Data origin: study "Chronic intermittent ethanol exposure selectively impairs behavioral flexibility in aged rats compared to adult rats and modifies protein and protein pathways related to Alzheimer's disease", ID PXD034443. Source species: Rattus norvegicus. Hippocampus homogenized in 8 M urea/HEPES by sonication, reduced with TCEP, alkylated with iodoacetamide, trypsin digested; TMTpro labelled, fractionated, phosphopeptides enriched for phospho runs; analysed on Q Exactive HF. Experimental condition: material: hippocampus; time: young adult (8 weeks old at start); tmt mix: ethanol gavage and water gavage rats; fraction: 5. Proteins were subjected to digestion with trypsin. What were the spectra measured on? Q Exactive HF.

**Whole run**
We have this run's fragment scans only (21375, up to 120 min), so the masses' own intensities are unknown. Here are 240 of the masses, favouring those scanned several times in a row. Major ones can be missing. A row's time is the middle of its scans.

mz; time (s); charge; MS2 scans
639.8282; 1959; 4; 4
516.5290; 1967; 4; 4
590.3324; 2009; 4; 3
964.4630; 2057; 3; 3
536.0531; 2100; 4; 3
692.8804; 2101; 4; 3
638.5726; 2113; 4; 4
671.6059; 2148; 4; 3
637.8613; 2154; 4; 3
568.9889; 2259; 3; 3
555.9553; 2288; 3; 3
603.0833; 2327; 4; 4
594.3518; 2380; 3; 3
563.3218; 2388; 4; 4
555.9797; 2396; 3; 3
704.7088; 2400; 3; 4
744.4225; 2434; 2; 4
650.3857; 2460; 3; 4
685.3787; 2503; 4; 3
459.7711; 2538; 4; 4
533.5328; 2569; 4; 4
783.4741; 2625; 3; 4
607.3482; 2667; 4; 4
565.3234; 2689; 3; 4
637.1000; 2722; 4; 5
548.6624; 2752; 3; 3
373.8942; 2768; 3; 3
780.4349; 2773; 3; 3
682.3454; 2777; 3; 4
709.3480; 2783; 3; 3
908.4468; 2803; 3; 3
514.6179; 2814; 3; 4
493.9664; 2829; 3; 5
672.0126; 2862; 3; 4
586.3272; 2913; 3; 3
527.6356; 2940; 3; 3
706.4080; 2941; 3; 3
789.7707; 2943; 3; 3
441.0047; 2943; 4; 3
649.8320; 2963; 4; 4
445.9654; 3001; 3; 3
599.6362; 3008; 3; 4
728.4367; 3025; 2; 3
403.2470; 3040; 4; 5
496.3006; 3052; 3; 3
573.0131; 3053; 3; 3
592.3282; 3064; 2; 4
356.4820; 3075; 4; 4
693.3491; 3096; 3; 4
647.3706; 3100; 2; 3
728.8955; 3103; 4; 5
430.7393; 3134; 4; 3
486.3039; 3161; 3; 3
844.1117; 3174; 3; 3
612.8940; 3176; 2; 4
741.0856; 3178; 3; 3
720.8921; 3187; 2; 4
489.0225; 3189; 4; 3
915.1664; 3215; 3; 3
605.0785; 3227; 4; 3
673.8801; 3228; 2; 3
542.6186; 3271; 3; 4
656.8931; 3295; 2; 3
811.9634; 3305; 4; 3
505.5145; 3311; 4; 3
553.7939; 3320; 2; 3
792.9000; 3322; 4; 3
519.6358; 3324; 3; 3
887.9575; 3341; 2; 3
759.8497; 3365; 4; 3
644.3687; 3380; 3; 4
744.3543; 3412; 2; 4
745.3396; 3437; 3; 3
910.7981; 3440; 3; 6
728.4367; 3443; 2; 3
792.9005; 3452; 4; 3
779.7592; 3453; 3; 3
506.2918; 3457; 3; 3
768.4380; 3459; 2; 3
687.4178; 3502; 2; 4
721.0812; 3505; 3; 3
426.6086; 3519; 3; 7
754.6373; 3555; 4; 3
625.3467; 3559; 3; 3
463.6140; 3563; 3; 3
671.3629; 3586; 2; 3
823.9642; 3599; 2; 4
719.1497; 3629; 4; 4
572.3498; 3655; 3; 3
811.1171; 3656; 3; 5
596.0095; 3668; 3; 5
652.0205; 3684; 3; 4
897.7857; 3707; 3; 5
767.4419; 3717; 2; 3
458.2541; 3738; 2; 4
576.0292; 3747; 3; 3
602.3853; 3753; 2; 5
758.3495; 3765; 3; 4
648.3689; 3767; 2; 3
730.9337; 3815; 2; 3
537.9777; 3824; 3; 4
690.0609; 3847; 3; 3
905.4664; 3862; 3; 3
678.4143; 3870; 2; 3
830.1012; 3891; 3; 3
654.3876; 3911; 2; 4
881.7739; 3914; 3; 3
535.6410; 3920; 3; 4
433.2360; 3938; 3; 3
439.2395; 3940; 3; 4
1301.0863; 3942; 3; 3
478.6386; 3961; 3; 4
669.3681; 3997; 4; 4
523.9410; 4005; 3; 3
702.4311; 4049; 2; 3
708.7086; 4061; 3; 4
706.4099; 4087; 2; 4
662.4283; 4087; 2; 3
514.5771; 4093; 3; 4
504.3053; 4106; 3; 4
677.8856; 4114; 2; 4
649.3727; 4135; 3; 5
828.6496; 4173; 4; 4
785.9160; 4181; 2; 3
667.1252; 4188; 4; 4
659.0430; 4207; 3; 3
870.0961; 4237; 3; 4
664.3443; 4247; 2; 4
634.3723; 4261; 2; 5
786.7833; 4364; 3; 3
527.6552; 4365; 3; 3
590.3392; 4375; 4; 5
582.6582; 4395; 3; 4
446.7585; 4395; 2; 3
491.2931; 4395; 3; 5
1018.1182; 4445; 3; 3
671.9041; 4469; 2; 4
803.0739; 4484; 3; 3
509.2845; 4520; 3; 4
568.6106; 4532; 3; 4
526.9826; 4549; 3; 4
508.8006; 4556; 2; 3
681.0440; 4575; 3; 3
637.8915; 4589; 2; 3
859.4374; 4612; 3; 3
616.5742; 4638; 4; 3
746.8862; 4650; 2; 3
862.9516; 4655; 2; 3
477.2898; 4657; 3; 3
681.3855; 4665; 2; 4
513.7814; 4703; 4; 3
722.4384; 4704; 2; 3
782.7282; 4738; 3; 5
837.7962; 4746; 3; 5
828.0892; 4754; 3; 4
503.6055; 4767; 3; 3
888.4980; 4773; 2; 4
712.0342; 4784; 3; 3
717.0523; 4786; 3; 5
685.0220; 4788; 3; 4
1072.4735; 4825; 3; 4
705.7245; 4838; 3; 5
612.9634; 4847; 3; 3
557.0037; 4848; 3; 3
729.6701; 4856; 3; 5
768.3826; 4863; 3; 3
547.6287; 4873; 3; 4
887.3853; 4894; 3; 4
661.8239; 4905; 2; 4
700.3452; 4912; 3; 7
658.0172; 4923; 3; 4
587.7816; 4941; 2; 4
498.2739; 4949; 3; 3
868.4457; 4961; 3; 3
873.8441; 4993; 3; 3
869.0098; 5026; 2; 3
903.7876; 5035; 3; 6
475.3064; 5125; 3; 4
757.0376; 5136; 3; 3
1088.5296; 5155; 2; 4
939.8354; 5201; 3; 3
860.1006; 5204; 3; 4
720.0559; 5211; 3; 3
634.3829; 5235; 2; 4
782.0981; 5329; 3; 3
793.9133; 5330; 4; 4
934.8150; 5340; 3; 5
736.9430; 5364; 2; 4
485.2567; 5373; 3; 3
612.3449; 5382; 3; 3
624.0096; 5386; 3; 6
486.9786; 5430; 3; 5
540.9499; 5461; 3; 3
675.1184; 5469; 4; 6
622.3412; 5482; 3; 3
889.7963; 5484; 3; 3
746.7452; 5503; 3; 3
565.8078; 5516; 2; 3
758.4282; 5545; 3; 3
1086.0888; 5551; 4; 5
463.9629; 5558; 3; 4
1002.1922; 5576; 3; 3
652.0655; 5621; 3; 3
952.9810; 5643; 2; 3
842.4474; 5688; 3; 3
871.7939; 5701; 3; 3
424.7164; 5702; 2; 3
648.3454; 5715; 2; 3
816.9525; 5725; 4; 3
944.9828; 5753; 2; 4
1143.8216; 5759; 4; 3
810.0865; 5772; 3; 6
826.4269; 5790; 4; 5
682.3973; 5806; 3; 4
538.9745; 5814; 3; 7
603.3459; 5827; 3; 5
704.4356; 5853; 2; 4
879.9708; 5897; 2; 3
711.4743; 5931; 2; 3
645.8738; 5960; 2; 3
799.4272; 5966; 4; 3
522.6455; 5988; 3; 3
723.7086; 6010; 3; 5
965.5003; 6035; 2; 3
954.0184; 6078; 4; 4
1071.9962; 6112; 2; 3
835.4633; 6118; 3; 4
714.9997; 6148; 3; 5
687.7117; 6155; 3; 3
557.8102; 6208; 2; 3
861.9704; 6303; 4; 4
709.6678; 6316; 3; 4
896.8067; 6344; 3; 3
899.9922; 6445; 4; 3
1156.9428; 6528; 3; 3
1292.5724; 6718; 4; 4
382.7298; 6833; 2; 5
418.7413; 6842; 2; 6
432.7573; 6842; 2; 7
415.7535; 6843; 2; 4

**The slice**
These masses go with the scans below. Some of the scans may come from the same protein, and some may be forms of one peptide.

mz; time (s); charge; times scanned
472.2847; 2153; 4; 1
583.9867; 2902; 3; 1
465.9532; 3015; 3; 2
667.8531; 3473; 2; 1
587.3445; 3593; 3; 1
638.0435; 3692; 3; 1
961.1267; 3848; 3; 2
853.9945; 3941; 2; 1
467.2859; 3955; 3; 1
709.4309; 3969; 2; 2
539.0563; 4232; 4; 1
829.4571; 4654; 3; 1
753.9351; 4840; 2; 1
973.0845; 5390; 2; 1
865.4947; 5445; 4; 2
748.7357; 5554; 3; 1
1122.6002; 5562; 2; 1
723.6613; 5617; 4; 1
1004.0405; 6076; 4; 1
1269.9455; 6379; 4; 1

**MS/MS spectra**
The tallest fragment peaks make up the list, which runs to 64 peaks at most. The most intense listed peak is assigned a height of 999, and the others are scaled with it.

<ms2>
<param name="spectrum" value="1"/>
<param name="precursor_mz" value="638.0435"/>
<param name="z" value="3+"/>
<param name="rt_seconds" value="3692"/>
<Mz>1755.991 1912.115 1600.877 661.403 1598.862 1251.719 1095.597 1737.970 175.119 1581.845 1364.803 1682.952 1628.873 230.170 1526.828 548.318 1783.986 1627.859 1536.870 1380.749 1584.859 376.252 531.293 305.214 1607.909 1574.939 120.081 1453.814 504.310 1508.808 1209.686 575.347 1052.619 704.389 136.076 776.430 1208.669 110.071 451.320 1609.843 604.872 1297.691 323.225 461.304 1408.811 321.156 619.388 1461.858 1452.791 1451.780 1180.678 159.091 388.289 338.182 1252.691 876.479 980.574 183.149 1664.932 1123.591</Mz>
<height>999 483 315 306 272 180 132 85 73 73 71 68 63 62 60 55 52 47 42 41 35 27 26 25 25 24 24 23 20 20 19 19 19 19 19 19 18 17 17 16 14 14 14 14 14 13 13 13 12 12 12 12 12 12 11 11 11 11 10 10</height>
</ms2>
Interpreted peaks: y1 175.12, y2 338.18, y4 548.32, y5 661.40, y6 776.43, y7 2+ 604.87, y9 1408.81, y11 1536.87, b1 376.25, b3 504.31, b4 575.35, b5 704.39, b7 1251.72, b8 1364.80, b9 1461.86, b10 1574.94, y2-NH3 321.16, y4-NH3 531.29, parent 1912.12, immonium Y 136.08, tag ion 305.21
Rank 1: (+304.21)-AGAAEK(+304.21)DLPLYR
Posterior probability: 99%
Close rivals: none

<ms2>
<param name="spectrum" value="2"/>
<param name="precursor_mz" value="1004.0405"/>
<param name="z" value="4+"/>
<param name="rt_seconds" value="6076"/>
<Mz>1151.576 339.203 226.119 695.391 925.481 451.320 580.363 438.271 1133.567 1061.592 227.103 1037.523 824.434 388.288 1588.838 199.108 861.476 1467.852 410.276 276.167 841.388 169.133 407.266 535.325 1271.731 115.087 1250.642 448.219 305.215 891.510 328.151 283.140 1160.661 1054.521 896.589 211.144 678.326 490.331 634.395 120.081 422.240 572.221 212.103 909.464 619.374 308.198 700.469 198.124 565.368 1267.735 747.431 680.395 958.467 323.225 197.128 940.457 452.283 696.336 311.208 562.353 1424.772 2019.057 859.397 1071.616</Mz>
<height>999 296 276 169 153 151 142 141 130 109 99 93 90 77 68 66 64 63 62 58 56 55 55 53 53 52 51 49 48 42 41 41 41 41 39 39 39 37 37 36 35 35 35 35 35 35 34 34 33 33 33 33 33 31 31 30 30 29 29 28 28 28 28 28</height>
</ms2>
Interpreted peaks: y1 451.32, y2 580.36, y3 695.39, y4 824.43, y5 925.48, y6 1054.52, y7 1151.58, y8 1250.64, y11 1588.84, b5 448.22, b7 696.34, b8 859.40, b9 958.47, b16 2019.06, y2-H2O 562.35, y7-H2O 1133.57, b3-H2O 212.10, b4-H2O 283.14, b7-H2O 678.33, b8-H2O 841.39, b9-H2O 940.46, a2 115.09, internal PV-CO 169.13, internal PV 197.13, internal PQ-CO 198.12, internal PE-CO 199.11, internal PL 211.14, internal PQ 226.12, internal PE 227.10, internal PLP 308.20, internal PET 328.15, internal PQL 339.20, internal PLPV 407.27, internal PVPQ 422.24, internal VPQL 438.27, internal GK(+304.21) 490.33, internal PVPQL 535.33, internal PETED 572.22, internal EGK(+304.21) 619.37, internal PVPQLV 634.40, internal GK(+304.21)PL 700.47, internal QEGK(+304.21) 747.43, immonium F 120.08, tag ion 305.22
Rank 1: AASAFFTYVSLNQEGK(+304.21)PLPVPQLVPETEDEK(+304.21)
Posterior probability: 90%
Close rivals: none

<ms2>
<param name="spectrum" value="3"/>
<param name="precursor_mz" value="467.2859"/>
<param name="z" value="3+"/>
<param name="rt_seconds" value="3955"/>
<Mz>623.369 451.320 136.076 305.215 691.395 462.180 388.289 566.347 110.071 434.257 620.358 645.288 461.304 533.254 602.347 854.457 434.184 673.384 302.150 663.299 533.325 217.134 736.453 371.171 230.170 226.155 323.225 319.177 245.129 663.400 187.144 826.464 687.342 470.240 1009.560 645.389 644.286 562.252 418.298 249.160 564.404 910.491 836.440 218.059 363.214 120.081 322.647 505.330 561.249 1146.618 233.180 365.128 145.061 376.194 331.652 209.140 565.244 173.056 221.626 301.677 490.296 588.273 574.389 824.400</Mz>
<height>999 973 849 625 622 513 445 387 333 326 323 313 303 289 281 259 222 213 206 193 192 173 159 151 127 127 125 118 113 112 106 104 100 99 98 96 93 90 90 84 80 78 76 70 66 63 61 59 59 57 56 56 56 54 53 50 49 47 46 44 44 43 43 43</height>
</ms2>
Interpreted peaks: none
Rank 1: unidentified

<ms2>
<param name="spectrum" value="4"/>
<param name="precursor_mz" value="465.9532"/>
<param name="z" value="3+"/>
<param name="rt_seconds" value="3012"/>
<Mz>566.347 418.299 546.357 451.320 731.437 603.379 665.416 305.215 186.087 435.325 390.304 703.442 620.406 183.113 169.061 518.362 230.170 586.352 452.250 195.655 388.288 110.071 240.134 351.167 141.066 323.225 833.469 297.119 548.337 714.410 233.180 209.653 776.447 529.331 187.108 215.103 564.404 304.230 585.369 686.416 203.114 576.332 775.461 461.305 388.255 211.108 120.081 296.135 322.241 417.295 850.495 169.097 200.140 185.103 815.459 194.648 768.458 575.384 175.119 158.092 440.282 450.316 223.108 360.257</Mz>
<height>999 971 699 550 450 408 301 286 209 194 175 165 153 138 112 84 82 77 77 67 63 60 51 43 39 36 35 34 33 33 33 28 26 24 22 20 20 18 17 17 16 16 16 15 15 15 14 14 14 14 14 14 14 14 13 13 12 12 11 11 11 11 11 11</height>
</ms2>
Interpreted peaks: y1 451.32, y2 566.35, y3 665.42, y5 850.50, b1 418.30, b2 546.36, b3 603.38, b4 731.44, y2-H2O 548.34, y4-H2O 775.46, y4-NH3 776.45, y5-NH3 833.47, b2-NH3 529.33, b3-H2O 585.37, b3-NH3 586.35, b4-NH3 714.41, a1 390.30, a2 518.36, a3 575.38, a4 703.44, internal QG-CO 158.09, internal QG 186.09, internal VD-CO 187.11, internal VD 215.10, tag ion 305.22
Rank 1: (+304.21)-LQGQVDK(+304.21)
Posterior probability: 99%
Close rivals: none

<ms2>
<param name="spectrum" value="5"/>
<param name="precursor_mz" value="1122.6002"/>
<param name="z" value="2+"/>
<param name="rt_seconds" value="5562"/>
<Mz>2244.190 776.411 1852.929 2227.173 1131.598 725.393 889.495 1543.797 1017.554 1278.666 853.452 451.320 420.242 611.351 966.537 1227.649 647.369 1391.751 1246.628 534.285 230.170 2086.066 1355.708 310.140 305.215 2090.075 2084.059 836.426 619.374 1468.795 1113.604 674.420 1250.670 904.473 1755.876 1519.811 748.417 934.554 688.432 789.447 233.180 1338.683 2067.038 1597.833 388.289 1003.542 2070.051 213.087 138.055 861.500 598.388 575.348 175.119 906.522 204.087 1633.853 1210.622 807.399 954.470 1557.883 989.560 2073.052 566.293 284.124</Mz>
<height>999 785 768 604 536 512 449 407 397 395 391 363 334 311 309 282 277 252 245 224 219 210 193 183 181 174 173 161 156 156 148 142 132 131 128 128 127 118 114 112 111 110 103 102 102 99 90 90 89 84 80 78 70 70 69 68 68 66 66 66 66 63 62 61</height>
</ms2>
Interpreted peaks: y1 451.32, y2 611.35, y3 725.39, y4 853.45, y5 966.54, y6 1113.60, y7 1227.65, y8 1355.71, y9 1468.80, y10 1597.83, b1 420.24, b2 534.29, b3 647.37, b4 776.41, b5 889.50, b6 1017.55, b7 1131.60, b8 1278.67, b9 1391.75, b10 1519.81, b11 1633.85, y4-NH3 836.43, y7-NH3 1210.62, y8-NH3 1338.68, y12-NH3 2+ 904.47, a3 619.37, a4 748.42, a5 861.50, a6 989.56, a8 1250.67, parent 2244.19, tag ion 305.22
Rank 1: (+304.21)-DNLELQNFLQNC(+57.02)K(+304.21)
Posterior probability: 99%
Close rivals: none
Probably mixed in: (+304.21)-GVNLPGAAVDLPAVSEK(+304.21) (2+), giving b3 575.35, b4 688.43, y6 934.55, y13 1557.88

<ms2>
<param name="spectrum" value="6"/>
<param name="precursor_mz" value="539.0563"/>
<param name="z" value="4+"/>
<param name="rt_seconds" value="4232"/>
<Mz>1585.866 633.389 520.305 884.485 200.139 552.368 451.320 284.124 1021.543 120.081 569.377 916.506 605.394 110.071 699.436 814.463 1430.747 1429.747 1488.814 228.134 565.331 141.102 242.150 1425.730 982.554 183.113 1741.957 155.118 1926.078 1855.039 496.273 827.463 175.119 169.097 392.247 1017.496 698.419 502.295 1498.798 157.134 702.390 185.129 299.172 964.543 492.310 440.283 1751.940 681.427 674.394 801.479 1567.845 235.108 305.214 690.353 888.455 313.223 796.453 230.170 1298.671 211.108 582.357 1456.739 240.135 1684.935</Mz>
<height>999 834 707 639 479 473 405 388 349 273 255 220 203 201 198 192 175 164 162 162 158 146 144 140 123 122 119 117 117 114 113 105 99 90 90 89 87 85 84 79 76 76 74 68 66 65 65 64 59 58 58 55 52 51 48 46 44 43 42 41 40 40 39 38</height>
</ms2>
Interpreted peaks: y1 175.12, y5 569.38, y6 698.42, y7 827.46, y8 884.49, y9 1021.54, b4-NH3 699.44, immonium H 110.07, tag ion 305.21
Rank 1: (+304.21)-NLALGVPYHGEEPLALR
Posterior probability: 90%
Close rivals: none

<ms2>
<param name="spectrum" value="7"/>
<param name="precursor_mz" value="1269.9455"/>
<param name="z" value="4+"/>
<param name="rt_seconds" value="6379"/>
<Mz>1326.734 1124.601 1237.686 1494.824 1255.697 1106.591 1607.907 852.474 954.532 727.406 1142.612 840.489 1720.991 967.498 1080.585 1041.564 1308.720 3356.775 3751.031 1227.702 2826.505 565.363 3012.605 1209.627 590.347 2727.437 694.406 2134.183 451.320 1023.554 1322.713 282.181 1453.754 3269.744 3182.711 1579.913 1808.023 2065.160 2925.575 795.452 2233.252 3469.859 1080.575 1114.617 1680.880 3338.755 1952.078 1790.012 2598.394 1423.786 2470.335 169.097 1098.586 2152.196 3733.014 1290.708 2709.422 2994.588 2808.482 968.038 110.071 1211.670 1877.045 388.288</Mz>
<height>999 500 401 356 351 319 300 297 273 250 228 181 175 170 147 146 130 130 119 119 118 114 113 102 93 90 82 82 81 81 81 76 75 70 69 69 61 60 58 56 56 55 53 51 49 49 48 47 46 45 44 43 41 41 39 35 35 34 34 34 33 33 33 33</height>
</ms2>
Interpreted peaks: y1 451.32, y2 565.36, y3 694.41, y4 795.45, y5 852.47, y6 967.50, y7 1080.59, y8 1209.63, y9 1322.71, y10 1453.75, y12 1680.88, y16 2470.34, y17 2598.39, y18 2727.44, y19 2826.51, y20 2925.58, y21 3012.61, y23 3182.71, y24 3269.74, y25 3356.78, y26 3469.86, y29 3751.03, b3 590.35, b4 727.41, b5 840.49, b6 954.53, b7 1041.56, b8 1142.61, b9 1255.70, b10 1326.73, b11 1423.79, b12 1494.82, b13 1607.91, b14 1720.99, b15 1808.02, b17 1952.08, b18 2065.16, b19 2152.20, y18-H2O 2709.42, y19-H2O 2808.48, y21-H2O 2994.59, y25-H2O 3338.76, y29-H2O 3733.01, b7-H2O 1023.55, b8-H2O 1124.60, b9-H2O 1237.69, b10-H2O 1308.72, b15-H2O 1790.01, b16-H2O 1877.05, b17-NH3 2+ 968.04, b19-H2O 2134.18, b20-H2O 2233.25, a8 1114.62, a9 1227.70, a13 1579.91, internal AP 169.10, internal IAP 282.18, immonium H 110.07
Rank 1: (+304.21)-AVDHINSTIAPALISSGLSVVEQEK(+304.21)LDNLMLELDGTENK(+304.21)
Posterior probability: 99%
Close rivals: none

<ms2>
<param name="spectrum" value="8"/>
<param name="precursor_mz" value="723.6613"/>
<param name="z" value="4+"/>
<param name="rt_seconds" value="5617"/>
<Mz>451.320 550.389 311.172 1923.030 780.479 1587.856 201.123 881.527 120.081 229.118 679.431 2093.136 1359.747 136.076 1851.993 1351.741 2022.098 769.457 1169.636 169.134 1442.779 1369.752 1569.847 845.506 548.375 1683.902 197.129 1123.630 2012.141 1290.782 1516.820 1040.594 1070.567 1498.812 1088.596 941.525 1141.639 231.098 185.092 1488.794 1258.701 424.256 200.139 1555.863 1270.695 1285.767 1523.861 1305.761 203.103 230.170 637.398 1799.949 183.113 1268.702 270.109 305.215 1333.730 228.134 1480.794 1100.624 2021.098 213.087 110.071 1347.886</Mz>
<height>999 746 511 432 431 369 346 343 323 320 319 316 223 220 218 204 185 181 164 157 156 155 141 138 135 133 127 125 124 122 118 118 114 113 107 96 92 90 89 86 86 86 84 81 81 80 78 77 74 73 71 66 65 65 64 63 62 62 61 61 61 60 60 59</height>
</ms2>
Interpreted peaks: y1 451.32, y2 550.39, y3 679.43, y4 780.48, y5 881.53, b2 229.12, b7 769.46, b10 1070.57, b11 1169.64, b12 1268.70, b13 1369.75, b14 1516.82, b15 1587.86, b13-H2O 1351.74, b14-H2O 1498.81, b15-H2O 1569.85, a2 201.12, a11 1141.64, internal PV-CO 169.13, internal TT-H2O 185.09, internal PV 197.13, internal NI-CO 200.14, internal TT 203.10, internal ET-H2O 213.09, internal NI 228.13, internal ET 231.10, internal PVN 311.17, internal PVNI 424.26, immonium F 120.08, tag ion 305.22
Rank 1: VETGILRP(+15.99)GMVVTFAPVNITTEVK(+304.21)
Posterior probability: 65%
Close rivals: VETGILRPGM(+15.99)VVTFAPVNITTEVK(+304.21) (30%)

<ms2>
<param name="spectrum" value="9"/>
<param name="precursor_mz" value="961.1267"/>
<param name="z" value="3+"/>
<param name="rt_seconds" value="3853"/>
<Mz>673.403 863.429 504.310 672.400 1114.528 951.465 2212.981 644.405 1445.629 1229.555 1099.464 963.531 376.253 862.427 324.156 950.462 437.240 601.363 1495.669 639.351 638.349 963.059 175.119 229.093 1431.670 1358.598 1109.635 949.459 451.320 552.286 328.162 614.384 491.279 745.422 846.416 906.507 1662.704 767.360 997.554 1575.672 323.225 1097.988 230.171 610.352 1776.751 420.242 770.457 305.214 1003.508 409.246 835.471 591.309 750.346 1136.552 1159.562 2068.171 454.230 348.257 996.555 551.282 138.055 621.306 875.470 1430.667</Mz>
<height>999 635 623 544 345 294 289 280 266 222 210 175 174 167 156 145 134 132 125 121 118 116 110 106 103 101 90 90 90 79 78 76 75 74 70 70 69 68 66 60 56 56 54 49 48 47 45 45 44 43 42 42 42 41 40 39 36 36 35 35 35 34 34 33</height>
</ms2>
Interpreted peaks: y1 175.12, y5 591.31, y8 862.43, y9 949.46, b1 376.25, b2 504.31, b3 601.36, b4 672.40, a1 348.26, a4 644.41, internal PPE 324.16, internal PPEL 437.24, internal PELN 454.23, internal PPELN 551.28, tag ion 305.21
Rank 1: (+304.21)-AQPAPPELNSESEDYSPSSSETVR
Posterior probability: 90%
Close rivals: none

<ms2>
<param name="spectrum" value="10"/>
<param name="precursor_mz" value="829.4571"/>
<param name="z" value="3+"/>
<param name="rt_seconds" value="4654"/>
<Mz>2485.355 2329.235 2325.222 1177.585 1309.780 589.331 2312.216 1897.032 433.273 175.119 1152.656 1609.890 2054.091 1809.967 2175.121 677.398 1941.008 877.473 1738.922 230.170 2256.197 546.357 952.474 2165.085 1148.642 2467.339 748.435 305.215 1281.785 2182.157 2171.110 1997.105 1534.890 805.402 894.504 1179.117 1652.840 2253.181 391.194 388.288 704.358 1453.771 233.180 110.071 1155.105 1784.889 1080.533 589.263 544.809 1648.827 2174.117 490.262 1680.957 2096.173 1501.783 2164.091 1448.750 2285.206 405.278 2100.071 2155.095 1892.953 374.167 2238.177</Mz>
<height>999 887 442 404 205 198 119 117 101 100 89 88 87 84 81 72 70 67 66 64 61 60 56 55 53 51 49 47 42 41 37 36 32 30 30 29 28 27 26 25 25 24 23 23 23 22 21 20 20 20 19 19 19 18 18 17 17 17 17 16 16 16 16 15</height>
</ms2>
Interpreted peaks: y1 175.12, y3 391.19, y4 490.26, y5 589.33, y6 704.36, y7 805.40, y8 952.47, y9 1080.53, y10 1177.59, y11 1609.89, y12 1738.92, y13 1809.97, y14 1941.01, y15 2054.09, b1 433.27, b2 546.36, b3 677.40, b4 748.44, b5 877.47, b6 1309.78, b8 1534.89, b12 1997.11, b13 2096.17, y3-NH3 374.17, a1 405.28, a6 1281.79, internal PQFTD 589.26, tag ion 305.22
Rank 1: (+304.21)-QLMAEK(+304.21)PQFTDVVSER
Posterior probability: 99%
Close rivals: none

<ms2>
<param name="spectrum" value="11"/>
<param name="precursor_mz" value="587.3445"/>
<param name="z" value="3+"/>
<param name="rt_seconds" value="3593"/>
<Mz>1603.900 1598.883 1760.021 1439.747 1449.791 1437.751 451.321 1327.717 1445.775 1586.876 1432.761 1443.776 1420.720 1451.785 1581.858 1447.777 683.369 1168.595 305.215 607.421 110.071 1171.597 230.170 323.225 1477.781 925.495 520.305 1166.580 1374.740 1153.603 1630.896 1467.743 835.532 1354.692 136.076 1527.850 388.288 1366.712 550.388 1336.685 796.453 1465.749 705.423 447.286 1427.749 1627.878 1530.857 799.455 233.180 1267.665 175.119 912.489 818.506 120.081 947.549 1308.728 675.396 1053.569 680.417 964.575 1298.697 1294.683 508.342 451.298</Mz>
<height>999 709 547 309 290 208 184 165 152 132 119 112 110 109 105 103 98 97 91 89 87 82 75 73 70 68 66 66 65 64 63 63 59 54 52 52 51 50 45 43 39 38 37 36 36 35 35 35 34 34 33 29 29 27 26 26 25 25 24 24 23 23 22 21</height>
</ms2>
Interpreted peaks: y1 451.32, y2 607.42, y4 835.53, y5 964.58, b2 520.31, b3 683.37, b4 796.45, b5 925.50, b7 1153.60, y3-NH3 705.42, y4-NH3 818.51, y5-NH3 947.55, parent 1760.02, immonium Y 136.08, tag ion 305.22
Rank 1: (+304.21)-TNYLELDRK(+304.21)
Posterior probability: 90%
Close rivals: none

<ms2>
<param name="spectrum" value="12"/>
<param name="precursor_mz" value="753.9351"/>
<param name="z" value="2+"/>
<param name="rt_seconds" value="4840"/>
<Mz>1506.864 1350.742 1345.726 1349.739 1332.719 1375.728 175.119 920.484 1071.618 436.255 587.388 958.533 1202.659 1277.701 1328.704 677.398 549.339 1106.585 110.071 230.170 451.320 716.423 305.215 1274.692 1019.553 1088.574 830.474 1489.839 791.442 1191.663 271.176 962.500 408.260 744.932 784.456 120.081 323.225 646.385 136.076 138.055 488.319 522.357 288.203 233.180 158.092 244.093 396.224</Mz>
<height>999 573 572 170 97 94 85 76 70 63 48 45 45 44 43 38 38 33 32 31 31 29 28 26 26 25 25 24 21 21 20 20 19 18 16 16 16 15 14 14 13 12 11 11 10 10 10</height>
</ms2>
Interpreted peaks: y1 175.12, y2 288.20, y4 488.32, y5 587.39, y7 830.47, y8 958.53, y9 1071.62, b1 436.26, b2 549.34, b3 677.40, b4 791.44, b5 920.48, b6 1019.55, b7 1106.59, y1-NH3 158.09, y2-NH3 271.18, b7-H2O 1088.57, a1 408.26, parent-H2O 2+ 744.93, parent 1506.86, tag ion 305.22
Rank 1: (+304.21)-MIQNEVSILR
Posterior probability: 99%
Close rivals: none

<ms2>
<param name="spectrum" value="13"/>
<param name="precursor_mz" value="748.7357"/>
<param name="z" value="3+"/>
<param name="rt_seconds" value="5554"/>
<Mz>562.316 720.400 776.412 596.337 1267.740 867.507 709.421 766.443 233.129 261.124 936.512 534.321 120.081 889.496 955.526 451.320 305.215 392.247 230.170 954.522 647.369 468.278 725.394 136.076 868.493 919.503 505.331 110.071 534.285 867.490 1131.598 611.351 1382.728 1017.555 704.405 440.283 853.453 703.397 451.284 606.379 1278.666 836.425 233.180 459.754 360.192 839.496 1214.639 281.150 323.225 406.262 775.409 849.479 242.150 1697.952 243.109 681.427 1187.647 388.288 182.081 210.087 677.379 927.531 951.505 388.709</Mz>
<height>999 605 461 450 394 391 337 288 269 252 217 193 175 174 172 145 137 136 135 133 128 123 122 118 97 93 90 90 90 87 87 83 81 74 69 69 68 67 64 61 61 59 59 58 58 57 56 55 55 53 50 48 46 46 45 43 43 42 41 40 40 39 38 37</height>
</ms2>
Same neutral mass as scan 5, at another charge and at about the same time. Shared peaks include scan 5's b5, b6, b7, b8, y1, y2, y3 and y4.
Interpreted peaks: y1 451.32, y2 611.35, y3 725.39, y4 853.45, b2 534.29, b3 647.37, b4 776.41, b5 889.50, b6 1017.56, b7 1131.60, b8 1278.67, y4-NH3 836.43, a1 392.25, immonium F 120.08, tag ion 305.22
Rank 1: (+304.21)-DNLELQNFLQNC(+57.02)K(+304.21)
Posterior probability: 99%
Close rivals: none

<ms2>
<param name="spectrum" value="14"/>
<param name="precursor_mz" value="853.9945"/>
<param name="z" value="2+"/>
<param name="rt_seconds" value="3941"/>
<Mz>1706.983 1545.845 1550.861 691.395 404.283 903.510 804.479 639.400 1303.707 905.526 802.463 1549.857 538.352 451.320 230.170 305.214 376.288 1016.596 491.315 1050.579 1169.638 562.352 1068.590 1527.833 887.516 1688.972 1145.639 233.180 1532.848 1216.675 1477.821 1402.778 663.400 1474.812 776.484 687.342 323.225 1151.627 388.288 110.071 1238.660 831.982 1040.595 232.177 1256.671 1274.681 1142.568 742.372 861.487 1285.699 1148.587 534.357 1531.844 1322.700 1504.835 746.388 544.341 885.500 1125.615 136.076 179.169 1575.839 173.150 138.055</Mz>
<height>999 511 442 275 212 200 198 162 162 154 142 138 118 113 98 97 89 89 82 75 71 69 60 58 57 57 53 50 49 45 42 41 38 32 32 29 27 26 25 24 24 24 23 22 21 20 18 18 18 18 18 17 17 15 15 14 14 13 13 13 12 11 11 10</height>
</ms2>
Interpreted peaks: y1 451.32, y2 538.35, y3 639.40, y4 802.46, y5 903.51, y6 1016.60, y7 1145.64, y8 1216.68, y9 1303.71, b1 404.28, b2 491.32, b3 562.35, b4 691.40, b5 804.48, b6 905.53, b7 1068.59, b8 1169.64, b9 1256.67, y5-H2O 885.50, y9-H2O 1285.70, b3-H2O 544.34, b6-H2O 887.52, b7-H2O 1050.58, b8-H2O 1151.63, b9-H2O 1238.66, a1 376.29, a3 534.36, a4 663.40, a5 776.48, a7 1040.60, parent 1706.98, immonium Y 136.08, tag ion 305.21
Rank 1: (+304.21)-VSAEITYTSK(+304.21)
Posterior probability: 99%
Close rivals: none

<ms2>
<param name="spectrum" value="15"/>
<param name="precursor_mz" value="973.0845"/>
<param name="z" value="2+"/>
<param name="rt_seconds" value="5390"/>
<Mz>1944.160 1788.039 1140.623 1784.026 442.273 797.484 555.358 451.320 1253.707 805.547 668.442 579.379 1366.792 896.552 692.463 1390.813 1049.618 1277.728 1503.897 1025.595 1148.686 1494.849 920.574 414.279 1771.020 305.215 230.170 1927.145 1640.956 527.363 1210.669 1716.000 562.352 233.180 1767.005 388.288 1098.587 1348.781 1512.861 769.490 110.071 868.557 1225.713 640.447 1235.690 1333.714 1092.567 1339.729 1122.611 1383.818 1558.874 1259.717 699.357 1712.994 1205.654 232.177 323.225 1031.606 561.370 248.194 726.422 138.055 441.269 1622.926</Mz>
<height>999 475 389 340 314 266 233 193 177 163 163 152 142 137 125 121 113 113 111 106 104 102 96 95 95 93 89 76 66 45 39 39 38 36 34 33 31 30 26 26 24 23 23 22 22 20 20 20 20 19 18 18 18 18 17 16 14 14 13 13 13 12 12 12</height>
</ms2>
Interpreted peaks: y1 451.32, y2 579.38, y3 692.46, y4 805.55, y5 920.57, y6 1049.62, y7 1148.69, y8 1277.73, y9 1390.81, y10 1503.90, b1 442.27, b2 555.36, b3 668.44, b4 797.48, b5 896.55, b6 1025.60, b7 1140.62, b8 1253.71, b9 1366.79, b10 1494.85, y2-H2O 561.37, y2-NH3 562.35, y6-H2O 1031.61, y8-H2O 1259.72, b7-H2O 1122.61, b8-H2O 1235.69, b9-H2O 1348.78, a1 414.28, a2 527.36, a3 640.45, a4 769.49, a5 868.56, a8 1225.71, immonium H 110.07, tag ion 305.22
Rank 1: (+304.21)-HLLEVEDLLQK(+304.21)
Posterior probability: 99%
Close rivals: none

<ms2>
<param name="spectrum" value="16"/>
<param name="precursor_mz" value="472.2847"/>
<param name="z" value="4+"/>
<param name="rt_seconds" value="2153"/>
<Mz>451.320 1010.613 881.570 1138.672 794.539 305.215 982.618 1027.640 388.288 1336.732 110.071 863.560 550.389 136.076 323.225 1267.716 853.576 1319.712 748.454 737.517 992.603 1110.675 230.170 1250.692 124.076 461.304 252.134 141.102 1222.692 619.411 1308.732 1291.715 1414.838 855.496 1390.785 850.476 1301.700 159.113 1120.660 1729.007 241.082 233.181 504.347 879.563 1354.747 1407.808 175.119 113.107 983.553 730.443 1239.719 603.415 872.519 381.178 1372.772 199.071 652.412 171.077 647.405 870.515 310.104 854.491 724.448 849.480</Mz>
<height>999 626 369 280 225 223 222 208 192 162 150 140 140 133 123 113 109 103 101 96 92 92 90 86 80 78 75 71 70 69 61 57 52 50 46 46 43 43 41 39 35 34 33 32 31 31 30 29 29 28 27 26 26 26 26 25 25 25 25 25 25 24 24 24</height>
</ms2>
Interpreted peaks: y1 451.32, y2 550.39, y3 619.41, y4 748.45, b1 737.52, b2 794.54, b3 881.57, b4 1010.61, b5 1138.67, b6 1267.72, b7 1336.73, y4-H2O 730.44, b3-H2O 863.56, b4-H2O 992.60, b5-H2O 1120.66, b6-NH3 1250.69, b7-NH3 1319.71, a3 853.58, a4 982.62, a5 1110.68, a6 1239.72, internal ES(-18.01)-CO 171.08, internal ES(-18.01) 199.07, tag ion 305.22
Rank 1: (+304.21)-K(+304.21)GSEQES(-18.01)VK(+304.21)
Posterior probability: 90%
Close rivals: none

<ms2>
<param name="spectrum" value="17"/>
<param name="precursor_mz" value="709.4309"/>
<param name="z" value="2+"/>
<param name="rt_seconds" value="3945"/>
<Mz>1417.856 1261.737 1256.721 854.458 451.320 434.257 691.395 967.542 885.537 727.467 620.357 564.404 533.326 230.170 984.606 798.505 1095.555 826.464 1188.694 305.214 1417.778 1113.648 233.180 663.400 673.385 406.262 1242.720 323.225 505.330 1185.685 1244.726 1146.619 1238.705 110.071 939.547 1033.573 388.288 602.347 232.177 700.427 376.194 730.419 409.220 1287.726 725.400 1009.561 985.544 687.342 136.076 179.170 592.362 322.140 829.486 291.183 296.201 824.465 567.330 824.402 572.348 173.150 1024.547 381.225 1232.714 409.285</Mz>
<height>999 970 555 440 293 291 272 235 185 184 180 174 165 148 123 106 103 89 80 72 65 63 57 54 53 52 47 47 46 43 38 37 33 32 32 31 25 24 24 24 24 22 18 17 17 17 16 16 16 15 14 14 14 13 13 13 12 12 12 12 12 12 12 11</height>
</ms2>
Interpreted peaks: y1 451.32, y2 564.40, y3 727.47, y4 798.51, y5 885.54, y6 984.61, b1 434.26, b2 533.33, b3 620.36, b4 691.40, b5 854.46, b6 967.54, b3-H2O 602.35, b4-H2O 673.39, a1 406.26, a2 505.33, a3 592.36, a4 663.40, a5 826.46, a6 939.55, parent-H2O 2+ 700.43, parent 1417.86, internal SAY 322.14, immonium Y 136.08, tag ion 305.21
Rank 1: (+304.21)-EVSAYIK(+304.21)
Posterior probability: 99%
Close rivals: none

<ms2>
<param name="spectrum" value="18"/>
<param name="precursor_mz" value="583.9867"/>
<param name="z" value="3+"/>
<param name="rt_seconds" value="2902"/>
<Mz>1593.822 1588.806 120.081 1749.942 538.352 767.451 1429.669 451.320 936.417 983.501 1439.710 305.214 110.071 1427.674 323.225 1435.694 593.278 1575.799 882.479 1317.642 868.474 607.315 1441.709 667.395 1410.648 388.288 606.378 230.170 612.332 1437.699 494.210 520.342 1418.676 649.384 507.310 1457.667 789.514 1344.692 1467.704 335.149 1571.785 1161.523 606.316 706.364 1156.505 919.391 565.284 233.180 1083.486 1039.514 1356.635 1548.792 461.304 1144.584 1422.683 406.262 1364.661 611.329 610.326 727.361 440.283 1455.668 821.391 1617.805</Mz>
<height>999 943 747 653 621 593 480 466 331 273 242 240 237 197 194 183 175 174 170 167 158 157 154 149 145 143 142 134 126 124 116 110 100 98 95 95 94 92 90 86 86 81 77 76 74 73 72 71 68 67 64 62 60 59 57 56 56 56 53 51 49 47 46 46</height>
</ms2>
Interpreted peaks: y1 451.32, y3 767.45, y4 882.48, y6 1144.58, y8 1344.69, b1 406.26, b2 507.31, b3 606.38, b5 868.47, b6 983.50, parent 1749.94, immonium F 120.08, tag ion 305.21
Rank 1: (+304.21)-TTVFDDC(+57.02)RK(+304.21)
Posterior probability: 99%
Close rivals: none

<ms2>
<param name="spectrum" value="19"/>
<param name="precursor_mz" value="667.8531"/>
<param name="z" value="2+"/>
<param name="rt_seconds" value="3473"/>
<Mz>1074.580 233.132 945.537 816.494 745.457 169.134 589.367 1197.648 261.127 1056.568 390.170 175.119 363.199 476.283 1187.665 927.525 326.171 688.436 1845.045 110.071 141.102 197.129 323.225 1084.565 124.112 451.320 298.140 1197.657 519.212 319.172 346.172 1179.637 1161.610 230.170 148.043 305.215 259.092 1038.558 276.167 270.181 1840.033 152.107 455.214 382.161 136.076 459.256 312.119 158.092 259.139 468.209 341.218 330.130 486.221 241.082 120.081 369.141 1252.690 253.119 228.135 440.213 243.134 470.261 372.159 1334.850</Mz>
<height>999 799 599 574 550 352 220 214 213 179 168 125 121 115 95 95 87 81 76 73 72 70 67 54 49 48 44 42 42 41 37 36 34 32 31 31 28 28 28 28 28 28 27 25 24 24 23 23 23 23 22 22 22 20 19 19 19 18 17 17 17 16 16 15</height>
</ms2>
Interpreted peaks: y1 175.12, y2 276.17, y3 363.20, y4 476.28, y5 589.37, y6 688.44, y7 745.46, y8 816.49, y9 945.54, y10 1074.58, y11 1187.67, b2 261.13, b3 390.17, b4 519.21, y1-NH3 158.09, y2-NH3 259.14, y3-NH3 346.17, y4-NH3 459.26, y9-H2O 927.53, y10-H2O 1056.57, b2-CH4SO 197.13, b3-CH4SO 326.17, b3-H2O 372.16, b4-CH4SO 455.21, a2 233.13, internal AGV 228.14, internal EE-H2O 241.08, internal IE 243.13, internal EE 259.09, internal GVI 270.18, internal EEA-H2O 312.12, internal EEA 330.13, internal AGVI 341.22
Rank 1: M(+15.99)IEEAGVIISTR
Posterior probability: 99%
Close rivals: none

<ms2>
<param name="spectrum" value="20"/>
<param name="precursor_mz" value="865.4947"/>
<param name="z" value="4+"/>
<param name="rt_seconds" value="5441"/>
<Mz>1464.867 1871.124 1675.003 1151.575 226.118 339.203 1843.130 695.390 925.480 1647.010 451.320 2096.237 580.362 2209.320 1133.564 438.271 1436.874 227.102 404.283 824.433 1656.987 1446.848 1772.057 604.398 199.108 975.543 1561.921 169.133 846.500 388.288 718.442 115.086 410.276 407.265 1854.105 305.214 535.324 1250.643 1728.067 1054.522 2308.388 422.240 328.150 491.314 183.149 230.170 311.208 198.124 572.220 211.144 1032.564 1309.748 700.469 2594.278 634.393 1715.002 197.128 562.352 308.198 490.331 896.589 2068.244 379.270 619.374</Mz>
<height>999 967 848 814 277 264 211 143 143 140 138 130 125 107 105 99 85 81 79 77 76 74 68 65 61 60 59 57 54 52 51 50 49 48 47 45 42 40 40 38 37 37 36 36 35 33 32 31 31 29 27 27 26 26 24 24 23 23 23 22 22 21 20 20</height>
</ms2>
Against scan 2, the neutral mass is about 554.18 Da lighter. Shared peaks include scan 2's y1, y2, y3, y4, y5, y6, y7 and y8. Shifted by that mass: scan 2's b9 to 404.28 (b1 here), b16 to 1464.87 (b8 here).
Interpreted peaks: y1 451.32, y2 580.36, y3 695.39, y4 824.43, y5 925.48, y6 1054.52, y7 1151.58, y8 1250.64, b1 404.28, b2 491.31, b3 604.40, b4 718.44, b5 846.50, b6 975.54, b7 1032.56, b8 1464.87, b9 1561.92, b10 1675.00, b11 1772.06, b12 1871.12, b14 2096.24, b15 2209.32, b16 2308.39, y2-H2O 562.35, y7-H2O 1133.56, b8-H2O 1446.85, b10-H2O 1656.99, b12-NH3 1854.11, b19-NH3 2+ 1309.75, a8 1436.87, a10 1647.01, a12 1843.13, a14 2068.24, internal PV-CO 169.13, internal PL-CO 183.15, internal PV 197.13, internal PQ-CO 198.12, internal PE-CO 199.11, internal PL 211.14, internal PQ 226.12, internal PE 227.10, internal PLP 308.20, internal PET 328.15, internal PQL 339.20, internal PLPV 407.27, internal PVPQ 422.24, internal VPQL 438.27, internal GK(+304.21) 490.33, internal PVPQL 535.32, internal PETED 572.22, internal EGK(+304.21) 619.37, internal PVPQLV 634.39, internal GK(+304.21)PL 700.47, tag ion 305.21
Rank 1: (+304.21)-VSLNQEGK(+304.21)PLPVPQLVPETEDEK(+304.21)
Posterior probability: 99%
Close rivals: none

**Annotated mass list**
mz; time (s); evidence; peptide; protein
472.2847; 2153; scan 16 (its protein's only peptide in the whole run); (+304.21)-K(+304.21)GSEQES(-18.01)VK(+304.21); Prkaca (rests on one peptide)
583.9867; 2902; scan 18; (+304.21)-TTVFDDC(+57.02)RK(+304.21); Stxbp3
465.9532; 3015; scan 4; (+304.21)-LQGQVDK(+304.21); Spectrin beta chain (A6HCB4)
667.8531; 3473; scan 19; M(+15.99)IEEAGVIISTR; Acot7
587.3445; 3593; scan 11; (+304.21)-TNYLELDRK(+304.21); Stxbp3
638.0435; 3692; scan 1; (+304.21)-AGAAEK(+304.21)DLPLYR; Eno2
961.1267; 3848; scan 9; (+304.21)-AQPAPPELNSESEDYSPSSSETVR; Dclk1
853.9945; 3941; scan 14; (+304.21)-VSAEITYTSK(+304.21); Acot7
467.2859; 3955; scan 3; not assigned; -
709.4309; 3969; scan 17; (+304.21)-EVSAYIK(+304.21); Eef1a2
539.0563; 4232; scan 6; (+304.21)-NLALGVPYHGEEPLALR; Spectrin beta chain (A6HCB4)
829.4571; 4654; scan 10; (+304.21)-QLMAEK(+304.21)PQFTDVVSER; Spectrin beta chain (A6HCB4)
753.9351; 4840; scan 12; (+304.21)-MIQNEVSILR; Dclk1
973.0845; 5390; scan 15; (+304.21)-HLLEVEDLLQK(+304.21); Spectrin beta chain (A6HCB4)
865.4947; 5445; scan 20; (+304.21)-VSLNQEGK(+304.21)PLPVPQLVPETEDEK(+304.21); Acot7
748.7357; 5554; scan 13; (+304.21)-DNLELQNFLQNC(+57.02)K(+304.21); Spectrin beta chain (A6HCB4)
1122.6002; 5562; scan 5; (+304.21)-DNLELQNFLQNC(+57.02)K(+304.21); Spectrin beta chain (A6HCB4)
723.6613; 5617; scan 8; VETGILRP(+15.99)GMVVTFAPVNITTEVK(+304.21) (site uncertain); Eef1a2
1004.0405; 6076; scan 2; AASAFFTYVSLNQEGK(+304.21)PLPVPQLVPETEDEK(+304.21); Acot7
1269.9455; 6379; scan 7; (+304.21)-AVDHINSTIAPALISSGLSVVEQEK(+304.21)LDNLMLELDGTENK(+304.21); Eno2

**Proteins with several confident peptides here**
- Scans 1 and 7: 2 peptides of Gamma-enolase (Eno2, P07323). These scans cover residues 65-103 and 121-132 of its 434 residues.
- Scans 2, 14, 19 and 20: 4 peptides of Cytosolic acyl coenzyme A thioester hydrolase (Acot7, Q64559). These scans cover residues 80-91, 125-134 and 326-356 of its 381 residues.
- Scans 4, 5, 6, 10, 13 and 15: 5 peptides of Spectrin beta chain (LOC314251, A6HCB4). These scans cover residues 559-569, 1272-1284, 1338-1353, 1674-1680 and 2242-2258 of its 2347 residues.
- Scans 8 and 17: 2 peptides of Elongation factor 1-alpha 2 (Eef1a2, P62632). These scans cover residues 173-179 and 267-290 of its 463 residues.
- Scans 9 and 12: 2 peptides of Serine/threonine-protein kinase DCLK1 (Dclk1, O08875). These scans cover residues 125-134 and 404-427 of its 433 residues.
- Scans 11 and 18: 2 peptides of Syntaxin binding protein 3 (Stxbp3, Q99PV2). These scans cover residues 20-28 and 519-527 of its 593 residues.